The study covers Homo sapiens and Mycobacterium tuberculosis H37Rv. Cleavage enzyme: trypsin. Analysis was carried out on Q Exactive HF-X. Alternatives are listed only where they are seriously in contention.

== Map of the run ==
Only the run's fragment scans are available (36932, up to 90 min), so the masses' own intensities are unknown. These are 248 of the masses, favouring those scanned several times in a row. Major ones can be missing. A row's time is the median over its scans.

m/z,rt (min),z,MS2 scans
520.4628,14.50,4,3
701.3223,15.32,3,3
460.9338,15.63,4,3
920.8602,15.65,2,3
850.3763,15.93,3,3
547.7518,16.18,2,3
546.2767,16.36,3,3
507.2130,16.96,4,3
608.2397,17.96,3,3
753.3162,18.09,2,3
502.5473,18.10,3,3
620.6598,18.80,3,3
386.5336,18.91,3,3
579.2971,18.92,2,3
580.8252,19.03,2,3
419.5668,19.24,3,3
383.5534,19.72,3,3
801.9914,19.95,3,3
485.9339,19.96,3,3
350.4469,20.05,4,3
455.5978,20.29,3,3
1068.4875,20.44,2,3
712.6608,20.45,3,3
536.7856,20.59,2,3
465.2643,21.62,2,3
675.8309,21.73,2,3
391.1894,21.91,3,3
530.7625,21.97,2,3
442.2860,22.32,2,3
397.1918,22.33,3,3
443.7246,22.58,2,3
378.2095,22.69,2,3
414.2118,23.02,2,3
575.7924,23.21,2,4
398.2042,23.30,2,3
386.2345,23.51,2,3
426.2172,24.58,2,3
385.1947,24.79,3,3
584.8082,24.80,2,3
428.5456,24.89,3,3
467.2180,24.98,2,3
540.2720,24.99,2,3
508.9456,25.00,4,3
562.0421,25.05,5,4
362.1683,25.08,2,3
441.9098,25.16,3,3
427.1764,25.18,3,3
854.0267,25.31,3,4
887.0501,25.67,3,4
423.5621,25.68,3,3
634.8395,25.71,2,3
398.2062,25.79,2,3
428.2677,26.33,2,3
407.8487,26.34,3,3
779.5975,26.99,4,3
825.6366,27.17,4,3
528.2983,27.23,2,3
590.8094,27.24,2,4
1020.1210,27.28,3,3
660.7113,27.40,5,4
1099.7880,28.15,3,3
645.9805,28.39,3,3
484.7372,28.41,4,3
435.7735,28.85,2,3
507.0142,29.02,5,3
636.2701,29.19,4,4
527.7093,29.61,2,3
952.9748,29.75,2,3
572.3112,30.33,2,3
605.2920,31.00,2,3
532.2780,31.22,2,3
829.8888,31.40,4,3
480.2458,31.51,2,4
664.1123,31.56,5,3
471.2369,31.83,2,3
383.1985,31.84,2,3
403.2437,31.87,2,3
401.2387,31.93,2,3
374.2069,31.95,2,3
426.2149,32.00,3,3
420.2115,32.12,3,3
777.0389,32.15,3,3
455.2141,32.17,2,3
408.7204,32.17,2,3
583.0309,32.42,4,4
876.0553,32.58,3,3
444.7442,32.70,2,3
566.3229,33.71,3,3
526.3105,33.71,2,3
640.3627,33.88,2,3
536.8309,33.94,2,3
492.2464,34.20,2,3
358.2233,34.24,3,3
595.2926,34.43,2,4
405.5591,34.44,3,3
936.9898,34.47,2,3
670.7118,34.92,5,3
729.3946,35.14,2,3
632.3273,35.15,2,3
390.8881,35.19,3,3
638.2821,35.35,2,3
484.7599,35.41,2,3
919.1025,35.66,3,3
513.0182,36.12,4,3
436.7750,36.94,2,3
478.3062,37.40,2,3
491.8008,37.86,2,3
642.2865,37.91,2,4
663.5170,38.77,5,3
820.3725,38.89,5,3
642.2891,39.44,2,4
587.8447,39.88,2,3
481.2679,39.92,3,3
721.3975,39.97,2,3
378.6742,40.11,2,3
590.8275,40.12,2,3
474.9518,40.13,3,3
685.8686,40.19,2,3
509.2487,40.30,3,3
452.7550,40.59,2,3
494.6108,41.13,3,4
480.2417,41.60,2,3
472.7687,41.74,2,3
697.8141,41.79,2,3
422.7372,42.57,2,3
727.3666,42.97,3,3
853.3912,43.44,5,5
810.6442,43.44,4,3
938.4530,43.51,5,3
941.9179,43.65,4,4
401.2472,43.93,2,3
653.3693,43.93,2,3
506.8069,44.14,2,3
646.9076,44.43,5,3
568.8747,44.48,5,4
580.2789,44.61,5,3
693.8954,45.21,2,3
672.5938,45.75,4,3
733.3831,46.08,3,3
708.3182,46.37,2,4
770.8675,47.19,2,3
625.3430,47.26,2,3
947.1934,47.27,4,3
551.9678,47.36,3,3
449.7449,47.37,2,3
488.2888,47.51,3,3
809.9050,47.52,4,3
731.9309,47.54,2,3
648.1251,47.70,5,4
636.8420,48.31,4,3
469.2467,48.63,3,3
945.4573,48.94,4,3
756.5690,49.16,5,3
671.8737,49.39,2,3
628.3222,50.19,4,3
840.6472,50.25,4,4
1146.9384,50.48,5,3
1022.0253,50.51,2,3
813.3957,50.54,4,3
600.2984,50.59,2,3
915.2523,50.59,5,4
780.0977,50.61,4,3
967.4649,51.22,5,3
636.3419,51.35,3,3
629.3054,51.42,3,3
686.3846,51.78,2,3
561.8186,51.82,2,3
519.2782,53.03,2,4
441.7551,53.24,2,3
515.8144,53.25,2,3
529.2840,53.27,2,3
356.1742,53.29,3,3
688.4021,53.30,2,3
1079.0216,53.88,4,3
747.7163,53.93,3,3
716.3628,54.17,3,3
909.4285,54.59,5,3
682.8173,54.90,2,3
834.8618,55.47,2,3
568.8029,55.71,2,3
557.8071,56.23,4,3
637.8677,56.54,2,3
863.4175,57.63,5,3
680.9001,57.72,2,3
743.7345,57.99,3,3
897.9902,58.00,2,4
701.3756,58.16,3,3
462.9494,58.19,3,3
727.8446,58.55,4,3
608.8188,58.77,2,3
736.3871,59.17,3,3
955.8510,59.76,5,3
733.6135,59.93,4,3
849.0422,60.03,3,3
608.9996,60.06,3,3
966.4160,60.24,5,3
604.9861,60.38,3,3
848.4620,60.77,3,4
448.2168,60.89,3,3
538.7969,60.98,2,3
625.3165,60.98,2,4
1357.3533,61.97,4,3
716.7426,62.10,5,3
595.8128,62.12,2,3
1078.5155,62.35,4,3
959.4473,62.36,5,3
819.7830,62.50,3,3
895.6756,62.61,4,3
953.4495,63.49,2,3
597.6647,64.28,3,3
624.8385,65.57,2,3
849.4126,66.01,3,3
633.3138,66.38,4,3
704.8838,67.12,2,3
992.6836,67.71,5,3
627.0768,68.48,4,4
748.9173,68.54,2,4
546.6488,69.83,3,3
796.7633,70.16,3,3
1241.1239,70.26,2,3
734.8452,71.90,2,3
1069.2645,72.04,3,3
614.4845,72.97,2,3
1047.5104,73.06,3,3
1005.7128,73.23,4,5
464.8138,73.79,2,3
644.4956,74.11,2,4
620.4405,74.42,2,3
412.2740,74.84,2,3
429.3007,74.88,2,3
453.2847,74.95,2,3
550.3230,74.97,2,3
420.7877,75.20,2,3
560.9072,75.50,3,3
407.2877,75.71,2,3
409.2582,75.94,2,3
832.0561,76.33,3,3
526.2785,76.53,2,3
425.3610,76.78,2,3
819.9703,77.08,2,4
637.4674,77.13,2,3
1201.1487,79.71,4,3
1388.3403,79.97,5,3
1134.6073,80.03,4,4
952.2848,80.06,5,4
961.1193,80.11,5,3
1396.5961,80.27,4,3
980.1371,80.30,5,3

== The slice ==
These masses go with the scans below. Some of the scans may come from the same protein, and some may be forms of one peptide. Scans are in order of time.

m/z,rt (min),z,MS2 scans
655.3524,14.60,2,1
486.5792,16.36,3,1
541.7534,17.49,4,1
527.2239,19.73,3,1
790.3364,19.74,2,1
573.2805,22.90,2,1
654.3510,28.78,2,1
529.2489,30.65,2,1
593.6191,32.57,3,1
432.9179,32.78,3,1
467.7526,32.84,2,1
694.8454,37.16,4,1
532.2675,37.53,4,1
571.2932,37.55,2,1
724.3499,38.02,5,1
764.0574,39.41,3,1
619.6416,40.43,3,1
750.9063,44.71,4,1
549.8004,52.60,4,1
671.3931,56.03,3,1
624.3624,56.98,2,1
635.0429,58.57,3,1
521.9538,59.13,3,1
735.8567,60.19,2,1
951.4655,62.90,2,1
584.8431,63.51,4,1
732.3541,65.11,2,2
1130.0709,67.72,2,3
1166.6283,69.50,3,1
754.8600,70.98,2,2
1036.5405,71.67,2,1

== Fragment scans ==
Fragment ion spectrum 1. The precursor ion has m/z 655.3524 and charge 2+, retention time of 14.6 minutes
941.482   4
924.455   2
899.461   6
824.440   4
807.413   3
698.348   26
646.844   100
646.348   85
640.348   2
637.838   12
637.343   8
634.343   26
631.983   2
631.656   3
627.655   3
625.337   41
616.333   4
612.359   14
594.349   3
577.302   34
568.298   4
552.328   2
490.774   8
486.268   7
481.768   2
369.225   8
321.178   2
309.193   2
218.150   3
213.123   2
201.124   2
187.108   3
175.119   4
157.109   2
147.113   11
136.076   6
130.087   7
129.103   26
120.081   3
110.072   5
Putative peptide: SIERPDSRPPR
Confidence: almost certain, 99%
Could also be: none close
Peaks accounted for: y(1) at 175.12; y(3) at 369.23; y(5) at 612.36; y(7) at 824.44; y(8)(2+) at 490.77; b(2) at 201.12; b(4) at 486.27; b(6) at 698.35; b(8) at 941.48; b(10)(2+) at 568.30; y(1)-18 at 157.11; y(5)-18 at 594.35; y(7)-17 at 807.41; y(8)-18(2+) at 481.77; b(8)-17 at 924.46; precursor-18(2+) at 646.35; precursor-17(2+) at 646.84

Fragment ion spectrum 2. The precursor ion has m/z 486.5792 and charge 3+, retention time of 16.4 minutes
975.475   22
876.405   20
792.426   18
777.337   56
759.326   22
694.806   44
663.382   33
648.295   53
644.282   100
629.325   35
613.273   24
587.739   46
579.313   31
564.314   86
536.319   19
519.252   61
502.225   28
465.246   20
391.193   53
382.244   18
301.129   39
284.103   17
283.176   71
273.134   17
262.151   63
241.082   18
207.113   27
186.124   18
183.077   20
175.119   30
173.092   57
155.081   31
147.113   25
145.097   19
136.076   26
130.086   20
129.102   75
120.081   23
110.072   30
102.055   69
Putative peptide: EAPK(cam)VVEEQESR
Confidence: more likely than not, 75%
Could also be: none close
Peaks accounted for: y(1) at 175.12; y(2) at 262.15; y(3) at 391.19; y(4) at 519.25; y(5) at 648.30; y(6) at 777.34; y(7) at 876.41; y(8) at 975.48; y(10)(2+) at 629.33; y(4)-17 at 502.23; y(6)-18 at 759.33; b(2)-18 at 183.08; b(4)-18 at 465.25; b(5)-18 at 564.31; b(6)-18 at 663.38; b(7)-18 at 792.43; a(1) at 102.06; a(2) at 173.09; internal PK(cam) at 283.18; internal PK(cam)V at 382.24

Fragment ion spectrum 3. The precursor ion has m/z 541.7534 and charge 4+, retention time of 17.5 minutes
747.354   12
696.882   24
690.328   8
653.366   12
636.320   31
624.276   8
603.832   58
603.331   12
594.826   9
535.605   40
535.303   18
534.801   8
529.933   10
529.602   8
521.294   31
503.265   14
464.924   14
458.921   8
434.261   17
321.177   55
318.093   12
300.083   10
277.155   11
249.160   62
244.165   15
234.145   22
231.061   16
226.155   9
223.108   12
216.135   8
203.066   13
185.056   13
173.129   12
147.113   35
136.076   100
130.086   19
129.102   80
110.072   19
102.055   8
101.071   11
Putative peptide: DTSKVM(ox)NHIC(cam)SKQ(-nh3)DSISSK
Confidence: less likely, 25%
Could also be: DTSKVM(ox)N(-nh3)HIC(cam)SKQDSISSK [less likely, 10%]
The peaks do not settle the modification site.
Peaks accounted for, assuming the first: y(1) at 147.11; y(2) at 234.15; y(3) at 321.18; y(4) at 434.26; y(5) at 521.29; y(6) at 636.32; y(7) at 747.35; y(1)-18 at 129.10; y(1)-17 at 130.09; y(2)-18 at 216.14; imm. H at 110.07

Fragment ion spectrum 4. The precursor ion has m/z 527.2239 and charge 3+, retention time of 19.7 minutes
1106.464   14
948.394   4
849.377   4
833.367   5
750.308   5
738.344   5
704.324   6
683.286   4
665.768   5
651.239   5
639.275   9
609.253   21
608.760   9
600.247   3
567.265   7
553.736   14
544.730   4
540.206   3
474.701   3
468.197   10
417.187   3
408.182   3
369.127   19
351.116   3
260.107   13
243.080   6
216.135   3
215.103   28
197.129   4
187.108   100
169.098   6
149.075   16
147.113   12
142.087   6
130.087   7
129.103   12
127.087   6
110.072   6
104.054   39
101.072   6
Putative peptide: DVMQGTDEHVVC(cys)K
Confidence: highly likely, 90%
Could also be: none close
Peaks accounted for: y(1) at 147.11; y(2) at 369.13; y(3) at 468.20; y(4) at 567.27; y(5) at 704.32; y(6) at 833.37; y(6)(2+) at 417.19; y(7) at 948.39; y(7)(2+) at 474.70; y(9) at 1106.46; y(9)(2+) at 553.74; y(11)(2+) at 683.29; b(2) at 215.10; y(1)-18 at 129.10; y(1)-17 at 130.09; y(2)-18 at 351.12; y(6)-18(2+) at 408.18; y(9)-18(2+) at 544.73; y(10)-18(2+) at 608.76; y(10)-17(2+) at 609.25; a(2) at 187.11; internal MQ at 260.11; imm. Q at 101.07; imm. M at 104.05; imm. H at 110.07

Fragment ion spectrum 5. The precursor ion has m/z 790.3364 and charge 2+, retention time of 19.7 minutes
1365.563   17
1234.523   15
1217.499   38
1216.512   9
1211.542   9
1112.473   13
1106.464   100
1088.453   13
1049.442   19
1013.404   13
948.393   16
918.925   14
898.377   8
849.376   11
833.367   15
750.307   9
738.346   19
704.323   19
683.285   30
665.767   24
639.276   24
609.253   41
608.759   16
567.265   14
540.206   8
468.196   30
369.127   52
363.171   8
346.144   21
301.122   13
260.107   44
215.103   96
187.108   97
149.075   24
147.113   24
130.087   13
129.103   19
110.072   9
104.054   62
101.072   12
The same neutral mass as scan 4, in a different charge state and at about the same time. Recurring here: that scan's y(2), y(3), y(4), y(5), y(6), y(7), y(9) and y(11)(2+).
Putative peptide: DVMQGTDEHVVC(cys)K
Confidence: highly likely, 90%
Could also be: none close
Peaks accounted for: y(1) at 147.11; y(2) at 369.13; y(3) at 468.20; y(4) at 567.27; y(5) at 704.32; y(6) at 833.37; y(7) at 948.39; y(8) at 1049.44; y(9) at 1106.46; y(10) at 1234.52; y(11) at 1365.56; y(11)(2+) at 683.29; b(2) at 215.10; b(3) at 346.14; b(9) at 1013.40; b(10) at 1112.47; b(11) at 1211.54; y(1)-18 at 129.10; y(1)-17 at 130.09; y(9)-18 at 1088.45; y(10)-18 at 1216.51; y(10)-17 at 1217.50; y(10)-18(2+) at 608.76; y(10)-17(2+) at 609.25; a(2) at 187.11; internal MQ at 260.11; imm. Q at 101.07; imm. M at 104.05; imm. H at 110.07

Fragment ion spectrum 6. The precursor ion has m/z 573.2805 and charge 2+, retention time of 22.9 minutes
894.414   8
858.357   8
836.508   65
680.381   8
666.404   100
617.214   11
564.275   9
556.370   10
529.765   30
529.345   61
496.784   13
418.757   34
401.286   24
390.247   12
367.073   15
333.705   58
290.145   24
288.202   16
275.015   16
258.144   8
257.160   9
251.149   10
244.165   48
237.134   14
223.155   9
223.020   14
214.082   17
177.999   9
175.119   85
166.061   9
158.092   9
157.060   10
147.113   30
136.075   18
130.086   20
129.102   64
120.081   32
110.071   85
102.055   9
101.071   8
Putative peptide: SC(cys)GLHQLLR
Confidence: highly likely, 90%
Could also be: none close
Peaks accounted for: y(1) at 175.12; y(2) at 288.20; y(3) at 401.29; y(4) at 529.35; y(5) at 666.40; y(5)(2+) at 333.71; y(6)(2+) at 390.25; y(7) at 836.51; y(7)(2+) at 418.76; y(8)(2+) at 529.77; b(3) at 367.07; b(5) at 617.21; b(7) at 858.36; y(1)-17 at 158.09; precursor-18(2+) at 564.28; internal LH-28 at 223.16; internal LH at 251.15; imm. Q at 101.07; imm. H at 110.07

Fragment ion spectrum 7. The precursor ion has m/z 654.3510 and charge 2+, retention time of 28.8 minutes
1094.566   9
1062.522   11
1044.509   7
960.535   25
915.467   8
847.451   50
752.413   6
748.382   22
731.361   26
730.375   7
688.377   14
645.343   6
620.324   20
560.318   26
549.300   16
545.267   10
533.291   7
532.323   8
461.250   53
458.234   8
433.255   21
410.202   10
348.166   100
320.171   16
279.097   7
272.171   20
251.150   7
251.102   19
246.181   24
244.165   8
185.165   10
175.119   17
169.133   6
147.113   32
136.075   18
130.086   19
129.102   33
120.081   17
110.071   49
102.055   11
Putative peptide: ITVENFGATEVK
Confidence: less likely, 20%
Could also be: KSESKSSLASQR [less likely, 5%]
More than one sequence is compatible with the scan.
Peaks accounted for, assuming the first: y(1) at 147.11; y(2) at 246.18; b(10) at 1062.52; y(1)-18 at 129.10; y(1)-17 at 130.09; b(9)-18 at 915.47; b(10)-18 at 1044.51; precursor-18(2+) at 645.34; imm. E at 102.06; imm. F at 120.08

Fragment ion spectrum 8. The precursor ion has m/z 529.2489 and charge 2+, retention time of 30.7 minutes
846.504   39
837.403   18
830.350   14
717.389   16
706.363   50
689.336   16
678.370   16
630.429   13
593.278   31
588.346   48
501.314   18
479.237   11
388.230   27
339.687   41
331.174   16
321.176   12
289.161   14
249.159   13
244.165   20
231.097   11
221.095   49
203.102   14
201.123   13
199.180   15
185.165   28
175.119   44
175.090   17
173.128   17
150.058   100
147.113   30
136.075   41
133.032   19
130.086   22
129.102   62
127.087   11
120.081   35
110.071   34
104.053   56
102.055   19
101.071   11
Putative peptide: GVAHNNLMAM
Confidence: almost certain, 99%
Could also be: none close
Peaks accounted for: y(1) at 150.06; y(2) at 221.10; b(5) at 479.24; b(6) at 593.28; b(7) at 706.36; b(8) at 837.40; b(7)-17 at 689.34; a(2) at 129.10; a(7) at 678.37; imm. M at 104.05; imm. H at 110.07

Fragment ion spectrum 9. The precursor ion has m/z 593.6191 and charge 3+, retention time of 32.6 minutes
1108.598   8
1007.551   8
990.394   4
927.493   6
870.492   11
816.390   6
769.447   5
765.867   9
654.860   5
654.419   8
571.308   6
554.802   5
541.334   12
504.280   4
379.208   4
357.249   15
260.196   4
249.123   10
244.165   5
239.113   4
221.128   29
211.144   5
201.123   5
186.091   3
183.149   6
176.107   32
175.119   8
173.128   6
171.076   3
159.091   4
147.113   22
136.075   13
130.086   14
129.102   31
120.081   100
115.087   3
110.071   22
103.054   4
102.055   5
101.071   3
Putative peptide: FTC(cys)TVTHTDLPSPLK
Confidence: highly likely, 90%
Could also be: none close
Peaks accounted for: y(1) at 147.11; y(2) at 260.20; y(3) at 357.25; y(5) at 541.33; y(6) at 654.42; y(7) at 769.45; y(8) at 870.49; y(9) at 1007.55; y(9)(2+) at 504.28; y(10) at 1108.60; y(10)(2+) at 554.80; y(12)(2+) at 654.86; y(13)(2+) at 765.87; y(14)(2+) at 816.39; b(2) at 249.12; y(1)-18 at 129.10; y(1)-17 at 130.09; a(2) at 221.13; internal TV-28 at 173.13; internal LP-28 at 183.15; internal TV at 201.12; internal LP at 211.14; internal TH at 239.11; imm. H at 110.07; imm. F at 120.08

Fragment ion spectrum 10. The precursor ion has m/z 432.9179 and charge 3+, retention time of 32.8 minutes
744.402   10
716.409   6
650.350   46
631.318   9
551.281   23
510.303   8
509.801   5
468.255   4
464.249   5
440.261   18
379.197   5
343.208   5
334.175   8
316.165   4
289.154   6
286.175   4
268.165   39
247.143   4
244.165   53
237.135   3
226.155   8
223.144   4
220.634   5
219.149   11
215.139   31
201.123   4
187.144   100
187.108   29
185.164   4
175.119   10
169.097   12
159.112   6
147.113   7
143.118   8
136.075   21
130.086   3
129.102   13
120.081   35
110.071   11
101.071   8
Putative peptide: RPDVYLLPPAR
Confidence: highly likely, 85%
Could also be: none close
Peaks accounted for: y(1) at 175.12; y(3) at 343.21; y(4) at 440.26; y(4)(2+) at 220.63; b(4) at 468.26; b(5) at 631.32; b(5)(2+) at 316.17; b(6) at 744.40; b(2)-17 at 237.14; a(6) at 716.41; imm. Y at 136.08

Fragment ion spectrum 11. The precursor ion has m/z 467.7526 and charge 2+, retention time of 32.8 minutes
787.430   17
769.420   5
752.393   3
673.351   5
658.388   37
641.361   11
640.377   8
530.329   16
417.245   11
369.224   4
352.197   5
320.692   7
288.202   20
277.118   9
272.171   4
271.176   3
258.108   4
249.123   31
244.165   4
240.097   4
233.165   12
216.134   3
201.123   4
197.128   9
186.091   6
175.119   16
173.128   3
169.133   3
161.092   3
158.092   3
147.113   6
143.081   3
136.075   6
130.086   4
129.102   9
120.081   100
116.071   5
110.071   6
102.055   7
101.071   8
Putative peptide: FEQLELR
Confidence: almost certain, 99%
Could also be: none close
Peaks accounted for: y(1) at 175.12; y(2) at 288.20; y(3) at 417.25; y(4) at 530.33; y(5) at 658.39; y(6) at 787.43; b(2) at 277.12; y(1)-17 at 158.09; y(2)-17 at 271.18; y(5)-18 at 640.38; y(5)-17 at 641.36; y(5)-18(2+) at 320.69; y(6)-18 at 769.42; a(2) at 249.12; internal EQ-18 at 240.10; internal EQ at 258.11; imm. Q at 101.07; imm. E at 102.06; imm. F at 120.08

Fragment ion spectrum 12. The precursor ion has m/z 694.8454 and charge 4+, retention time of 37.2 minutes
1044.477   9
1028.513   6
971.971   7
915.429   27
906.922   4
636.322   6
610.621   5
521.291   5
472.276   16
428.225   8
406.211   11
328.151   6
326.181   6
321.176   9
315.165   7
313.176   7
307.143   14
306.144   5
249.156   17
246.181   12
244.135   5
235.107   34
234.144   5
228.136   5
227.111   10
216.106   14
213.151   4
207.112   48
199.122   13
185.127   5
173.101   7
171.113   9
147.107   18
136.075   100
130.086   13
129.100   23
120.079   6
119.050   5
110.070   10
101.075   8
Putative peptide: YAATSQVLLPSKDVMQGTDEHVVC(cam)K
Confidence: highly likely, 90%
Could also be: none close
Peaks accounted for: y(2) at 307.14; y(3) at 406.21; y(9) at 1044.48; y(16)(2+) at 915.43; y(16)(3+) at 610.62; y(17)(2+) at 971.97; y(18)(2+) at 1028.51; y(23)(4+) at 636.32; b(2) at 235.11; b(3) at 306.14; y(1)-17 at 130.09; y(16)-17(2+) at 906.92; a(2) at 207.11; internal SQV at 315.17; imm. H at 110.07; imm. Y at 136.08

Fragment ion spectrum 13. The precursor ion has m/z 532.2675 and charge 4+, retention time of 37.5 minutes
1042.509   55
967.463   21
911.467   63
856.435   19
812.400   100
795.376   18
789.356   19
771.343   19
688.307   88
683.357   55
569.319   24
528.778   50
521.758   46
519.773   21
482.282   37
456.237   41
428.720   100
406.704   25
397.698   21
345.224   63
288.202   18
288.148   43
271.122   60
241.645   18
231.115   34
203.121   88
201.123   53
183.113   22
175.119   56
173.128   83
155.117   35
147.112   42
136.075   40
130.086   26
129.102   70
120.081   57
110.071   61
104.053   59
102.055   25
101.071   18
Putative peptide: MRPSTDTIT(-h2o)VMVENSHGLR
Confidence: more likely than not, 80%
Could also be: MRPSTDT(-h2o)ITVMVENSHGLR [less likely, 5%]
The peaks do not settle the modification site.
Peaks accounted for, assuming the first: y(1) at 175.12; y(2) at 288.20; y(3) at 345.22; y(4) at 482.28; y(4)(2+) at 241.65; y(5) at 569.32; y(6) at 683.36; y(7) at 812.40; y(7)(2+) at 406.70; y(8) at 911.47; y(8)(2+) at 456.24; y(9) at 1042.51; y(9)(2+) at 521.76; b(2) at 288.15; b(6) at 688.31; b(7) at 789.36; y(7)-17 at 795.38; y(7)-18(2+) at 397.70; b(2)-17 at 271.12; b(7)-18 at 771.34; b(9)-18 at 967.46; internal T(-h2o)V-28 at 155.12; internal T(-h2o)V at 183.11; internal VM-28 at 203.12; internal VM at 231.12; imm. E at 102.06; imm. M at 104.05; imm. H at 110.07

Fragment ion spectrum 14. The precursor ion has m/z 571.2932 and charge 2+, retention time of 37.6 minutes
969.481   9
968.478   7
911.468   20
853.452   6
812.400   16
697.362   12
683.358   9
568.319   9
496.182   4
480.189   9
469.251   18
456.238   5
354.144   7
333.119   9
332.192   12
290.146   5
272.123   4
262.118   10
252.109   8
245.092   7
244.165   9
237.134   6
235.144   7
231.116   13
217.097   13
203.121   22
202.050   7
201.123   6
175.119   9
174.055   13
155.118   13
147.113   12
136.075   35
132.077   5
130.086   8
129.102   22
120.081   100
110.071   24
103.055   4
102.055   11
Putative peptide: VMVENSHGLR
Confidence: more likely than not, 80%
Could also be: none close
Peaks accounted for: y(1) at 175.12; y(6) at 683.36; y(7) at 812.40; y(8) at 911.47; y(8)(2+) at 456.24; b(2) at 231.12; a(2) at 203.12; imm. E at 102.06; imm. H at 110.07

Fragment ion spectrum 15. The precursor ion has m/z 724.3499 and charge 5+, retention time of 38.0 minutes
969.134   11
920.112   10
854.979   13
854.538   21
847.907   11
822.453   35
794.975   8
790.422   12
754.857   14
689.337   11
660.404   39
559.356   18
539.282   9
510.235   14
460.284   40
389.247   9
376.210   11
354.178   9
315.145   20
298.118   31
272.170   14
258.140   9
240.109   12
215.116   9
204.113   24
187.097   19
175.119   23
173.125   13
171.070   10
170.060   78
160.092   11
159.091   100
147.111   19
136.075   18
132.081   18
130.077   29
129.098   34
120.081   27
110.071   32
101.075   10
Putative peptide: LTVDKSRWQEGNVFSC(cam)SVM(ox)HEALHNHYTQK
Confidence: about even, 40%
Could also be: LTVDKSRWQQGNVFSC(cam)SVM(ox)HEALHNHYTQK via the M+1 peak [less likely, 10%]; LTVDKSRW(ox)QEGNVFSC(cam)SVMHEALHNHYTQK [less likely, 5%]
Peaks accounted for, assuming the first: y(1) at 147.11; y(4) at 539.28; y(11)(2+) at 689.34; y(2)-17 at 258.14; imm. H at 110.07; imm. F at 120.08; imm. Y at 136.08; imm. W at 159.09; imm. W isotope at 160.09

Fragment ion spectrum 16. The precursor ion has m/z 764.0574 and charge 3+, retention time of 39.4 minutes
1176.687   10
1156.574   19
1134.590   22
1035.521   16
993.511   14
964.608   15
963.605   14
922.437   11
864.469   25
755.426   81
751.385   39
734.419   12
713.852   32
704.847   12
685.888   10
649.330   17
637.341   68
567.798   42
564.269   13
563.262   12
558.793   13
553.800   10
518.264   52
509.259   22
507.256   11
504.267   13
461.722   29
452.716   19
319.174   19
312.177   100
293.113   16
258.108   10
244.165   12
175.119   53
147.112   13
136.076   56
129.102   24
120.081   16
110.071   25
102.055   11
Putative peptide: EGAIHREELVYELNPLDHR
Confidence: almost certain, 99%
Could also be: none close
Peaks accounted for: y(1) at 175.12; y(2) at 312.18; y(5) at 637.34; y(5)(2+) at 319.17; y(6) at 751.39; y(7) at 864.47; y(8) at 993.51; y(9) at 1156.57; b(3) at 258.11; b(8) at 922.44; b(8)(2+) at 461.72; b(9) at 1035.52; b(9)(2+) at 518.26; b(10) at 1134.59; b(10)(2+) at 567.80; b(11)(2+) at 649.33; b(12)(2+) at 713.85; b(8)-18(2+) at 452.72; b(9)-18(2+) at 509.26; b(10)-18(2+) at 558.79; b(12)-18(2+) at 704.85; a(1) at 102.06; internal YE at 293.11; imm. H at 110.07; imm. Y at 136.08

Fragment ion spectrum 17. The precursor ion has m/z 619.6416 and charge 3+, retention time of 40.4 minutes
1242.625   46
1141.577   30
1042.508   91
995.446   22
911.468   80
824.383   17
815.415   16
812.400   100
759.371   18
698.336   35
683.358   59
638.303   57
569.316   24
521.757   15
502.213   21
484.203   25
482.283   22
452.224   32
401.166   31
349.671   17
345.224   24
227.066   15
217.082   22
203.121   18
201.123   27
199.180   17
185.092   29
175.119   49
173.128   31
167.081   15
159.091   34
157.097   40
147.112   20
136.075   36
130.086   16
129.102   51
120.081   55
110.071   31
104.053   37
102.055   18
Putative peptide: PSTDTITVMVENSHGLR
Confidence: almost certain, 99%
Could also be: none close
Peaks accounted for: y(1) at 175.12; y(3) at 345.22; y(4) at 482.28; y(5) at 569.32; y(6) at 683.36; y(7) at 812.40; y(8) at 911.47; y(9) at 1042.51; y(9)(2+) at 521.76; y(10) at 1141.58; y(11) at 1242.63; b(2) at 185.09; b(4) at 401.17; b(5) at 502.21; b(8) at 815.42; b(2)-18 at 167.08; b(5)-18 at 484.20; b(7)-18 at 698.34; a(2) at 157.10; internal TV-28 at 173.13; internal TV at 201.12; internal TD at 217.08; imm. E at 102.06; imm. M at 104.05; imm. H at 110.07

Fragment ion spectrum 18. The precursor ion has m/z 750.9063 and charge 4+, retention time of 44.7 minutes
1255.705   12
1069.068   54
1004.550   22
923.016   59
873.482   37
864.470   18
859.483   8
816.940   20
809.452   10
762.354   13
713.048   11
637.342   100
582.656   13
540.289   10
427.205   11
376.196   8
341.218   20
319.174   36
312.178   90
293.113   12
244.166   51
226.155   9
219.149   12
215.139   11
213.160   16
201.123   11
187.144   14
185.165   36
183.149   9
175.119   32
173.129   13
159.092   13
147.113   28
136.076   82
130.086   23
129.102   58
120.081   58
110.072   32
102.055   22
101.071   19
Relative to scan 16, the neutral mass is about 710.45 Da heavier. Recurring here: that scan's y(1), y(2), y(5), y(5)(2+) and y(7). Moved by the same mass, divided by the ion's charge: that scan's b(8)(2+) to 816.94 (b(14)(2+) here), b(9)(2+) to 873.48 (b(15)(2+) here), b(10)(2+) to 923.02 (b(16)(2+) here), b(11)(2+) to 1004.55 (b(17)(2+) here), b(12)(2+) to 1069.07 (b(18)(2+) here).
Putative peptide: VLQIEKEGAIHREELVYELNPLDHR
Confidence: almost certain, 99%
Could also be: none close
Peaks accounted for: y(1) at 175.12; y(2) at 312.18; y(3) at 427.21; y(4) at 540.29; y(5) at 637.34; y(5)(2+) at 319.17; y(6)(2+) at 376.20; y(7) at 864.47; b(2) at 213.16; b(3) at 341.22; b(14)(2+) at 816.94; b(15)(2+) at 873.48; b(15)(3+) at 582.66; b(16)(2+) at 923.02; b(17)(2+) at 1004.55; b(18)(2+) at 1069.07; b(18)(3+) at 713.05; a(2) at 185.17; internal YE at 293.11; imm. Q at 101.07; imm. E at 102.06; imm. H at 110.07; imm. Y at 136.08

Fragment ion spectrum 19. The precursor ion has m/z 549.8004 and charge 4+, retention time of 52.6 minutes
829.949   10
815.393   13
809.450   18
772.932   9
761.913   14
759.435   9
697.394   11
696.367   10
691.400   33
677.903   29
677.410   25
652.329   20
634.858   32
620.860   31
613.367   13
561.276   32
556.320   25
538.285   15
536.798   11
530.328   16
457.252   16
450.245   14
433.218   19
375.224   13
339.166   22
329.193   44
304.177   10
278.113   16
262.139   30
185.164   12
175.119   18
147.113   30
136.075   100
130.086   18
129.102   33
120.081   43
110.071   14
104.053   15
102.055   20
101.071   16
Putative peptide: RFEQLELRPVLYNYLDK
Confidence: almost certain, 99%
Could also be: none close
Peaks accounted for: y(1) at 147.11; y(2) at 262.14; y(3) at 375.22; y(4) at 538.29; y(5) at 652.33; y(6) at 815.39; y(11)(2+) at 697.39; y(12)(2+) at 761.91; b(2) at 304.18; b(3) at 433.22; b(4) at 561.28; b(8)(2+) at 536.80; b(10)(2+) at 634.86; b(11)(2+) at 691.40; b(12)(2+) at 772.93; b(13)(2+) at 829.95; y(1)-18 at 129.10; y(1)-17 at 130.09; y(13)-18(2+) at 809.45; internal YN at 278.11; imm. Q at 101.07; imm. E at 102.06; imm. F at 120.08; imm. Y at 136.08

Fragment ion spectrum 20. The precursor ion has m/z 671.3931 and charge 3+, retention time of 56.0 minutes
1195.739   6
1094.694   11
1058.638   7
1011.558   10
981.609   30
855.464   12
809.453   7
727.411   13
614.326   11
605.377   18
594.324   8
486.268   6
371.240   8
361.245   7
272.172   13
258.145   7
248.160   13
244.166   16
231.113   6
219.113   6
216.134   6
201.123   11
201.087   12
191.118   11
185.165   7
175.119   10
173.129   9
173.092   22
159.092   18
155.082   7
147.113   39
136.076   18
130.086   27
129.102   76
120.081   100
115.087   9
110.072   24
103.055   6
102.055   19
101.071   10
Putative peptide: VVHLGVPLSVGVQLQDVPR
Confidence: almost certain, 99%
Could also be: none close
Peaks accounted for: y(1) at 175.12; y(2) at 272.17; y(3) at 371.24; y(4) at 486.27; y(5) at 614.33; y(6) at 727.41; y(7) at 855.46; y(9) at 1011.56; b(6) at 605.38; b(11) at 1058.64; imm. Q at 101.07; imm. H at 110.07

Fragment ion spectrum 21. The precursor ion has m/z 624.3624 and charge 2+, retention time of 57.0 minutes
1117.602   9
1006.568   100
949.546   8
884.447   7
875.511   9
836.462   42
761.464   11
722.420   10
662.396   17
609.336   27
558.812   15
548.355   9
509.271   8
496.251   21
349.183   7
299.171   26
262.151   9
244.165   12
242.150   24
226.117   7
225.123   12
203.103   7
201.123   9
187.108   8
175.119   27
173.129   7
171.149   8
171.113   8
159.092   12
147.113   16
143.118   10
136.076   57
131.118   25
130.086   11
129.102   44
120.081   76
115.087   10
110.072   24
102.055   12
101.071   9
Putative peptide: IQGINLLFSSR
Confidence: almost certain, 99%
Could also be: none close
Peaks accounted for: y(1) at 175.12; y(2) at 262.15; y(3) at 349.18; y(4) at 496.25; y(5) at 609.34; y(6) at 722.42; y(7) at 836.46; y(8) at 949.55; y(9) at 1006.57; b(2) at 242.15; b(3) at 299.17; y(10)-17 at 1117.60; y(10)-18(2+) at 558.81; b(2)-17 at 225.12; b(5)-17 at 509.27; internal GI-28 at 143.12; internal GI at 171.11; imm. Q at 101.07; imm. F at 120.08

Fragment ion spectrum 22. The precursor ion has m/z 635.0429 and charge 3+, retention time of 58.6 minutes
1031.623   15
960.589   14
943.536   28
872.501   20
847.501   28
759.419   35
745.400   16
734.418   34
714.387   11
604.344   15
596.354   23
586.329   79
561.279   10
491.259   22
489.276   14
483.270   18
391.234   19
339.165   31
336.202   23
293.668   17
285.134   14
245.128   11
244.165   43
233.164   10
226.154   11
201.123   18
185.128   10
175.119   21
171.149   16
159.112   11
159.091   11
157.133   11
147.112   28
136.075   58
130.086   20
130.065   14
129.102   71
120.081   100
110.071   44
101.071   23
Putative peptide: VVHFIYIAILSQKFPK
Confidence: almost certain, 99%
Could also be: none close
Peaks accounted for: y(1) at 147.11; y(2) at 244.17; y(3) at 391.23; y(6) at 734.42; y(7) at 847.50; y(8) at 960.59; y(9) at 1031.62; b(3) at 336.20; b(4) at 483.27; b(5) at 596.35; b(6) at 759.42; b(7) at 872.50; b(8) at 943.54; y(1)-18 at 129.10; y(1)-17 at 130.09; y(2)-18 at 226.15; a(2) at 171.15; internal IA-28 at 157.13; internal IA at 185.13; internal LS at 201.12; internal FP at 245.13; internal HF at 285.13; internal SQKF at 491.26; internal HFIY at 561.28; imm. Q at 101.07; imm. H at 110.07; imm. F at 120.08; imm. Y at 136.08

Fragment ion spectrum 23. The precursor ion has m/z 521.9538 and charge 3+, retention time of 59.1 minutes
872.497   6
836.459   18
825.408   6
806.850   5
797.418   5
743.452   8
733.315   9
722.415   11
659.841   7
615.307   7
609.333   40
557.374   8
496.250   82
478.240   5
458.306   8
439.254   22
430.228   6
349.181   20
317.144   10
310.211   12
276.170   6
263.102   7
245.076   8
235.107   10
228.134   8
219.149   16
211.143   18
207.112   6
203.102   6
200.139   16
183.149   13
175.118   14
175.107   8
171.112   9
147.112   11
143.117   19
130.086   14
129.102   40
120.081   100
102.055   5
Against scan 21, this peptide measures about 316.13 Da heavier. Recurring here: that scan's y(1), y(3), y(4), y(5), y(6) and y(7). Shifted by that mass: scan 21's b(3) to 615.31 (b(6) here).
Putative peptide: TTNIQGINLLFSSR
Confidence: almost certain, 99%
Could also be: none close
Peaks accounted for: y(1) at 175.12; y(3) at 349.18; y(4) at 496.25; y(5) at 609.33; y(6) at 722.42; y(7) at 836.46; b(2) at 203.10; b(3) at 317.14; b(4) at 430.23; b(6) at 615.31; y(4)-18 at 478.24; b(8)-17 at 825.41; a(2) at 175.11; internal GI-28 at 143.12; internal GI at 171.11; internal NI-28 at 200.14; internal FS-28 at 207.11; internal NI at 228.13; internal FS at 235.11; imm. F at 120.08

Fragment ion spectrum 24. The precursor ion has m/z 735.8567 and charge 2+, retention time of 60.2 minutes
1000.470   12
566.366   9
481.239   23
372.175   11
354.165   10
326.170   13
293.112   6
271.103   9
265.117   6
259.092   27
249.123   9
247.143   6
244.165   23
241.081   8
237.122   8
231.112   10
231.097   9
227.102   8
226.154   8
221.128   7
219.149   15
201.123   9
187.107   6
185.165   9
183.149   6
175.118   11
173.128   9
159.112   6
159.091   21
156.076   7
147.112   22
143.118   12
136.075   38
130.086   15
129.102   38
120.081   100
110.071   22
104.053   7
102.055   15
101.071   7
Putative peptide: EELVYELNPLDH
Confidence: almost certain, 99%
Could also be: none close
Peaks accounted for: y(1) at 156.08; y(2) at 271.10; y(4) at 481.24; y(8) at 1000.47; b(2) at 259.09; b(3) at 372.18; b(2)-18 at 241.08; b(3)-18 at 354.17; a(1) at 102.06; a(2) at 231.10; internal PLD at 326.17; imm. H at 110.07; imm. Y at 136.08

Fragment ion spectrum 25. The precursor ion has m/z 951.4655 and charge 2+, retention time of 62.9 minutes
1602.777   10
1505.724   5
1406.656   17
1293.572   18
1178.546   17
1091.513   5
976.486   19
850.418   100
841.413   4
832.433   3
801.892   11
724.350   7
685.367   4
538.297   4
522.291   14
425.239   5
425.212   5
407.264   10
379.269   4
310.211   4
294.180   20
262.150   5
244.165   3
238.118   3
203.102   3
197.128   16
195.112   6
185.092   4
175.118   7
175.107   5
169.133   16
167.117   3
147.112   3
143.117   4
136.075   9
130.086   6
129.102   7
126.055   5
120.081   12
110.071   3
Putative peptide: TTPPVLDSDGSFFLYSR
Confidence: almost certain, 99%
Could also be: none close
Peaks accounted for: y(1) at 175.12; y(2) at 262.15; y(3) at 425.21; y(4) at 538.30; y(5) at 685.37; y(6) at 832.43; y(8) at 976.49; y(9) at 1091.51; y(10) at 1178.55; y(11) at 1293.57; y(12) at 1406.66; y(13) at 1505.72; y(14) at 1602.78; y(14)(2+) at 801.89; y(15)(2+) at 850.42; b(2) at 203.10; y(15)-18(2+) at 841.41; b(2)-18 at 185.09; a(2) at 175.11; internal PP-28 at 167.12; internal PV-28 at 169.13; internal PP at 195.11; internal PV at 197.13; internal PPV at 294.18; internal PVL at 310.21; internal PPVL at 407.26; internal PVLD at 425.24; internal PPVLD at 522.29; imm. F at 120.08; imm. Y at 136.08

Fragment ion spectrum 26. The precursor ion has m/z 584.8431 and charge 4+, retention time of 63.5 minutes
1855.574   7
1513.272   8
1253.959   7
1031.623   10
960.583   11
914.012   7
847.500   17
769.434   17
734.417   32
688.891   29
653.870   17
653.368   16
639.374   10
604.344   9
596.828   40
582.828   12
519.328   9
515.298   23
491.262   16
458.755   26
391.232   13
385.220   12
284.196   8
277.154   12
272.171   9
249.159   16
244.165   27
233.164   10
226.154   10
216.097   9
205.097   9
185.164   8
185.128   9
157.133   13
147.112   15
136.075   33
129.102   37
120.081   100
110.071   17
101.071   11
Against scan 22, this peptide measures about 433.24 Da heavier. Recurring here: scan 22's y(1), y(2), y(3), y(6), y(7), y(8) and y(9). Moved by the same mass: that scan's b(3) to 769.43 (b(7) here).
Putative peptide: FGTKVVHFIYIAILSQKFPK
Confidence: almost certain, 99%
Could also be: none close
Peaks accounted for: y(1) at 147.11; y(2) at 244.17; y(3) at 391.23; y(4) at 519.33; y(6) at 734.42; y(7) at 847.50; y(8) at 960.58; y(9) at 1031.62; b(2) at 205.10; b(7) at 769.43; b(7)(2+) at 385.22; b(8)(2+) at 458.76; b(9)(2+) at 515.30; b(10)(2+) at 596.83; b(11)(2+) at 653.37; b(12)(2+) at 688.89; y(1)-18 at 129.10; y(2)-18 at 226.15; internal IA-28 at 157.13; internal IA at 185.13; internal SQ at 216.10; internal IY-28 at 249.16; internal IY at 277.15; internal SQKF at 491.26; imm. Q at 101.07; imm. H at 110.07; imm. F at 120.08; imm. Y at 136.08; b(11)(2+) isotope at 653.87

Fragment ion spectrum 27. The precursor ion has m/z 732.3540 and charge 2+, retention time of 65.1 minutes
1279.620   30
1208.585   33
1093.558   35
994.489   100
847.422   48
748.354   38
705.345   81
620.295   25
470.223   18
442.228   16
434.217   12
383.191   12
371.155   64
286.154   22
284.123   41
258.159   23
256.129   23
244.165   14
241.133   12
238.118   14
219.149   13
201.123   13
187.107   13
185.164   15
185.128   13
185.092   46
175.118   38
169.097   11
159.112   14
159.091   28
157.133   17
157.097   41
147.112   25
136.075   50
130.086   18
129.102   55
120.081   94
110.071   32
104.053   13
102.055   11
Putative peptide: SPADVFVQWMQR
Confidence: almost certain, 99%
Could also be: none close
Peaks accounted for: y(1) at 175.12; y(3) at 434.22; y(4) at 620.30; y(5) at 748.35; y(6) at 847.42; y(7) at 994.49; y(8) at 1093.56; y(9) at 1208.59; y(10) at 1279.62; b(2) at 185.09; b(3) at 256.13; b(4) at 371.16; b(5) at 470.22; b(3)-18 at 238.12; a(2) at 157.10; a(5) at 442.23; internal PA at 169.10; internal PAD at 284.12; internal PADV at 383.19; imm. M at 104.05; imm. F at 120.08; imm. W at 159.09

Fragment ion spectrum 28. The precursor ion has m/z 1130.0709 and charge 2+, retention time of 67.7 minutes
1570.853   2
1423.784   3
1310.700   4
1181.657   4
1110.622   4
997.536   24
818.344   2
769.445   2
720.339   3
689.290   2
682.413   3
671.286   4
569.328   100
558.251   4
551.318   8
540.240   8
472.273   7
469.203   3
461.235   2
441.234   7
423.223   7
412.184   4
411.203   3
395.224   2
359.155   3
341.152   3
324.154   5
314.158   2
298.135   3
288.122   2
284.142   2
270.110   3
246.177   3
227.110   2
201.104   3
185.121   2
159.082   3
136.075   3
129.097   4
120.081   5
Putative peptide: GTEAAGAMFLEAIPMSIPPEVK
Confidence: almost certain, 99%
Could also be: none close
Peaks accounted for: y(4) at 472.27; y(5) at 569.33; y(6) at 682.41; y(7) at 769.45; y(9) at 997.54; y(10) at 1110.62; y(11) at 1181.66; y(12) at 1310.70; y(13) at 1423.78; y(14) at 1570.85; b(3) at 288.12; b(4) at 359.16; b(7) at 558.25; b(8) at 689.29; y(5)-18 at 551.32; b(3)-18 at 270.11; b(5)-18 at 412.18; b(6)-18 at 469.20; b(7)-18 at 540.24; b(8)-18 at 671.29; b(9)-18 at 818.34; internal PPE at 324.15; internal PPEV at 423.22; imm. F at 120.08

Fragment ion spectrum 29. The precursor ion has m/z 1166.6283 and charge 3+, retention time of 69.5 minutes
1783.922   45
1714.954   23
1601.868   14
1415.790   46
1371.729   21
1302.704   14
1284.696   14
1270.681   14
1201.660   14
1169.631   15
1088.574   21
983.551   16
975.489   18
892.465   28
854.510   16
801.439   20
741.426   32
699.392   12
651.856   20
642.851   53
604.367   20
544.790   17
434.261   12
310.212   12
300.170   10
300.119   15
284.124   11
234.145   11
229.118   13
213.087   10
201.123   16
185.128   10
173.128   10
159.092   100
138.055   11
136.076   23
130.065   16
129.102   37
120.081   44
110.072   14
Putative peptide: VETVDRFQILTLWLPDSLTTWEIHGLSLSK
Confidence: almost certain, 99%
Could also be: none close
Peaks accounted for: y(2) at 234.15; y(4) at 434.26; y(6) at 604.37; y(7) at 741.43; y(8) at 854.51; y(9) at 983.55; y(10) at 1169.63; y(11) at 1270.68; y(12) at 1371.73; y(16) at 1783.92; y(16)(2+) at 892.47; b(2) at 229.12; b(8) at 975.49; b(9) at 1088.57; b(9)(2+) at 544.79; b(10) at 1201.66; b(11) at 1302.70; b(11)(2+) at 651.86; b(12) at 1415.79; b(13) at 1601.87; b(13)(2+) at 801.44; b(14) at 1714.95; y(1)-18 at 129.10; b(11)-18 at 1284.70; b(11)-18(2+) at 642.85; b(12)-18(2+) at 699.39; a(2) at 201.12; internal PD at 213.09; internal PDS at 300.12; internal LW at 300.17; imm. H at 110.07; imm. F at 120.08; imm. W at 159.09

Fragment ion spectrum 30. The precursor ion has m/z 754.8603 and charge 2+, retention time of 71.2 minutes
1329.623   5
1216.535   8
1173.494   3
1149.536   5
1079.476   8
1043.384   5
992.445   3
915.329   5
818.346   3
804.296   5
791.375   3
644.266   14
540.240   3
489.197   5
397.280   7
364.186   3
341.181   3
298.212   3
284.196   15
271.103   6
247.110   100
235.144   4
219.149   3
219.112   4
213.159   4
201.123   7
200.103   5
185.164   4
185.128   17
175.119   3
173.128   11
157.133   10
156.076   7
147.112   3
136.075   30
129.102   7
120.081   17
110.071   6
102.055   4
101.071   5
Putative peptide: GTEAAGAMFLEAIPM
Confidence: about even, 60%
Could also be: none close
Peaks accounted for: y(2) at 247.11; b(12) at 1149.54; b(7)-18 at 540.24; b(9)-18 at 818.35; internal AAG at 200.10; imm. E at 102.06; imm. F at 120.08

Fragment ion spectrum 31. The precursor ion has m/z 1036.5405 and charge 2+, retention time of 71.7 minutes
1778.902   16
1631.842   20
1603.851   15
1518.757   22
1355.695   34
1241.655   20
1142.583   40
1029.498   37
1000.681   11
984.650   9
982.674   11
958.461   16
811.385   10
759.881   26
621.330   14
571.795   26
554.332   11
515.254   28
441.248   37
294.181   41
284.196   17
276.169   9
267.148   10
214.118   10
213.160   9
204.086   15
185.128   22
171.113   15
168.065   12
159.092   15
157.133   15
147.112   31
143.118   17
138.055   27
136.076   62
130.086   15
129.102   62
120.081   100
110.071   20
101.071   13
Putative peptide: ELD(-h2o)RDTVFALVNYIFFK
Confidence: less likely, 30%
Could also be: ELDRD(-h2o)TVFALVNYIFFK [less likely, 30%]; ELDRDT(-h2o)VFALVNYIFFK [less likely, 15%]; E(-h2o)LDRDTVFALVNYIFFK [less likely, 10%]
The peaks do not settle the modification site.
Peaks accounted for, assuming the first: y(1) at 147.11; y(2) at 294.18; y(3) at 441.25; y(4) at 554.33; b(8) at 958.46; b(9) at 1029.50; b(9)(2+) at 515.25; b(10) at 1142.58; b(10)(2+) at 571.80; b(11) at 1241.66; b(11)(2+) at 621.33; b(12) at 1355.70; b(13) at 1518.76; b(13)(2+) at 759.88; b(14) at 1631.84; b(15) at 1778.90; y(1)-18 at 129.10; y(1)-17 at 130.09; y(2)-18 at 276.17; a(14) at 1603.85; internal AL-28 at 157.13; internal AL at 185.13; internal LV at 213.16; internal VN at 214.12; internal ALV at 284.20; imm. F at 120.08; imm. Y at 136.08

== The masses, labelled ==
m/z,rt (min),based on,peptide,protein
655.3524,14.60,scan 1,SIERPDSRPPR,C4B (or a close relative)
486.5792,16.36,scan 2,EAPK(cam)VVEEQESR (uncertain),"C4B (or a close relative), if the peptide is right"
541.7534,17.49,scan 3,DTSKVM(ox)NHIC(cam)SKQ(-nh3)DSISSK (only a guess),"AFM, if the peptide is right"
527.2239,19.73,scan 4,DVMQGTDEHVVC(cys)K,IGHM
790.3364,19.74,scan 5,DVMQGTDEHVVC(cys)K,IGHM
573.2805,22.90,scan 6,SC(cys)GLHQLLR,C4B (or a close relative)
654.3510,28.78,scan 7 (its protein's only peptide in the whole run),ITVENFGATEVK (only a guess),"HERC4, if the peptide is right (rests on one peptide)"
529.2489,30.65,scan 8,GVAHNNLMAM,C4B (or a close relative)
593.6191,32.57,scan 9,FTC(cys)TVTHTDLPSPLK,IGHM (or a close relative)
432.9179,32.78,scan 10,RPDVYLLPPAR,IGHM (or a close relative)
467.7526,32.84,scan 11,FEQLELR,C4B (or a close relative)
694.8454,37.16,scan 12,YAATSQVLLPSKDVMQGTDEHVVC(cam)K,IGHM
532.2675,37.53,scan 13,MRPSTDTIT(-h2o)VMVENSHGLR (site uncertain),C4B (or a close relative)
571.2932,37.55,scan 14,VMVENSHGLR (uncertain),"C4B (or a close relative), if the peptide is right"
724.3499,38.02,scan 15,LTVDKSRWQEGNVFSC(cam)SVM(ox)HEALHNHYTQK (only a guess),"IGHG4, if the peptide is right"
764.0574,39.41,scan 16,EGAIHREELVYELNPLDHR,C4B (or a close relative)
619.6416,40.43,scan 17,PSTDTITVMVENSHGLR,C4B (or a close relative)
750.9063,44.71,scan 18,VLQIEKEGAIHREELVYELNPLDHR,C4B (or a close relative)
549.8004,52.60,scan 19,RFEQLELRPVLYNYLDK,C4B (or a close relative)
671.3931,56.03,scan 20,VVHLGVPLSVGVQLQDVPR,C4B (or a close relative)
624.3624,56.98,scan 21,IQGINLLFSSR,C4B (or a close relative)
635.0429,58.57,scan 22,VVHFIYIAILSQKFPK,AFM
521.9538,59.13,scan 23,TTNIQGINLLFSSR,C4B (or a close relative)
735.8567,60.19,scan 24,EELVYELNPLDH,C4B (or a close relative)
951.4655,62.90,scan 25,TTPPVLDSDGSFFLYSR,IGHG4
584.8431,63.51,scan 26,FGTKVVHFIYIAILSQKFPK,AFM
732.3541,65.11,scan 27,SPADVFVQWMQR,IGHM (or a close relative)
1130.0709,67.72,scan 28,GTEAAGAMFLEAIPMSIPPEVK,SERPINA1
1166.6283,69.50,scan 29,VETVDRFQILTLWLPDSLTTWEIHGLSLSK,C4B (or a close relative)
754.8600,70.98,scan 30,GTEAAGAMFLEAIPM (uncertain),"SERPINA1, if the peptide is right"
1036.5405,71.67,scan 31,ELD(-h2o)RDTVFALVNYIFFK (site uncertain),SERPINA1

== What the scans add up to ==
- Scans 1, 6, 8, 11, 13, 16, 17, 18, 19, 20, 21, 23, 24 and 29: 14 peptides of Complement C4-B (C4B, P0C0L5). These scans cover residues 30-48, 96-104, 124-137, 167-185, 474-484, 786-815, 845-861, 930-954 and 1211-1220 of its 1744 residues. Each could also come from a close relative. Scans 2 and 14 may belong here too.
- Scans 4, 5, 9, 10, 12 and 27: 5 peptides of Immunoglobulin heavy constant mu (IGHM, P01871). These scans cover residues 65-89, 301-315, 328-338 and 357-368 of its 474 residues. 3 of the peptides could also come from a close relative.
- Scans 22 and 26: 2 peptides of Afamin (AFM, P43652). These scans cover residues 230-249 of its 599 residues. Scan 3 may belong here too.
- Scans 28 and 31: 2 peptides of Alpha-1-antitrypsin (SERPINA1, P01009). These scans cover residues 199-215 and 368-389 of its 418 residues. Scan 30 may belong here too.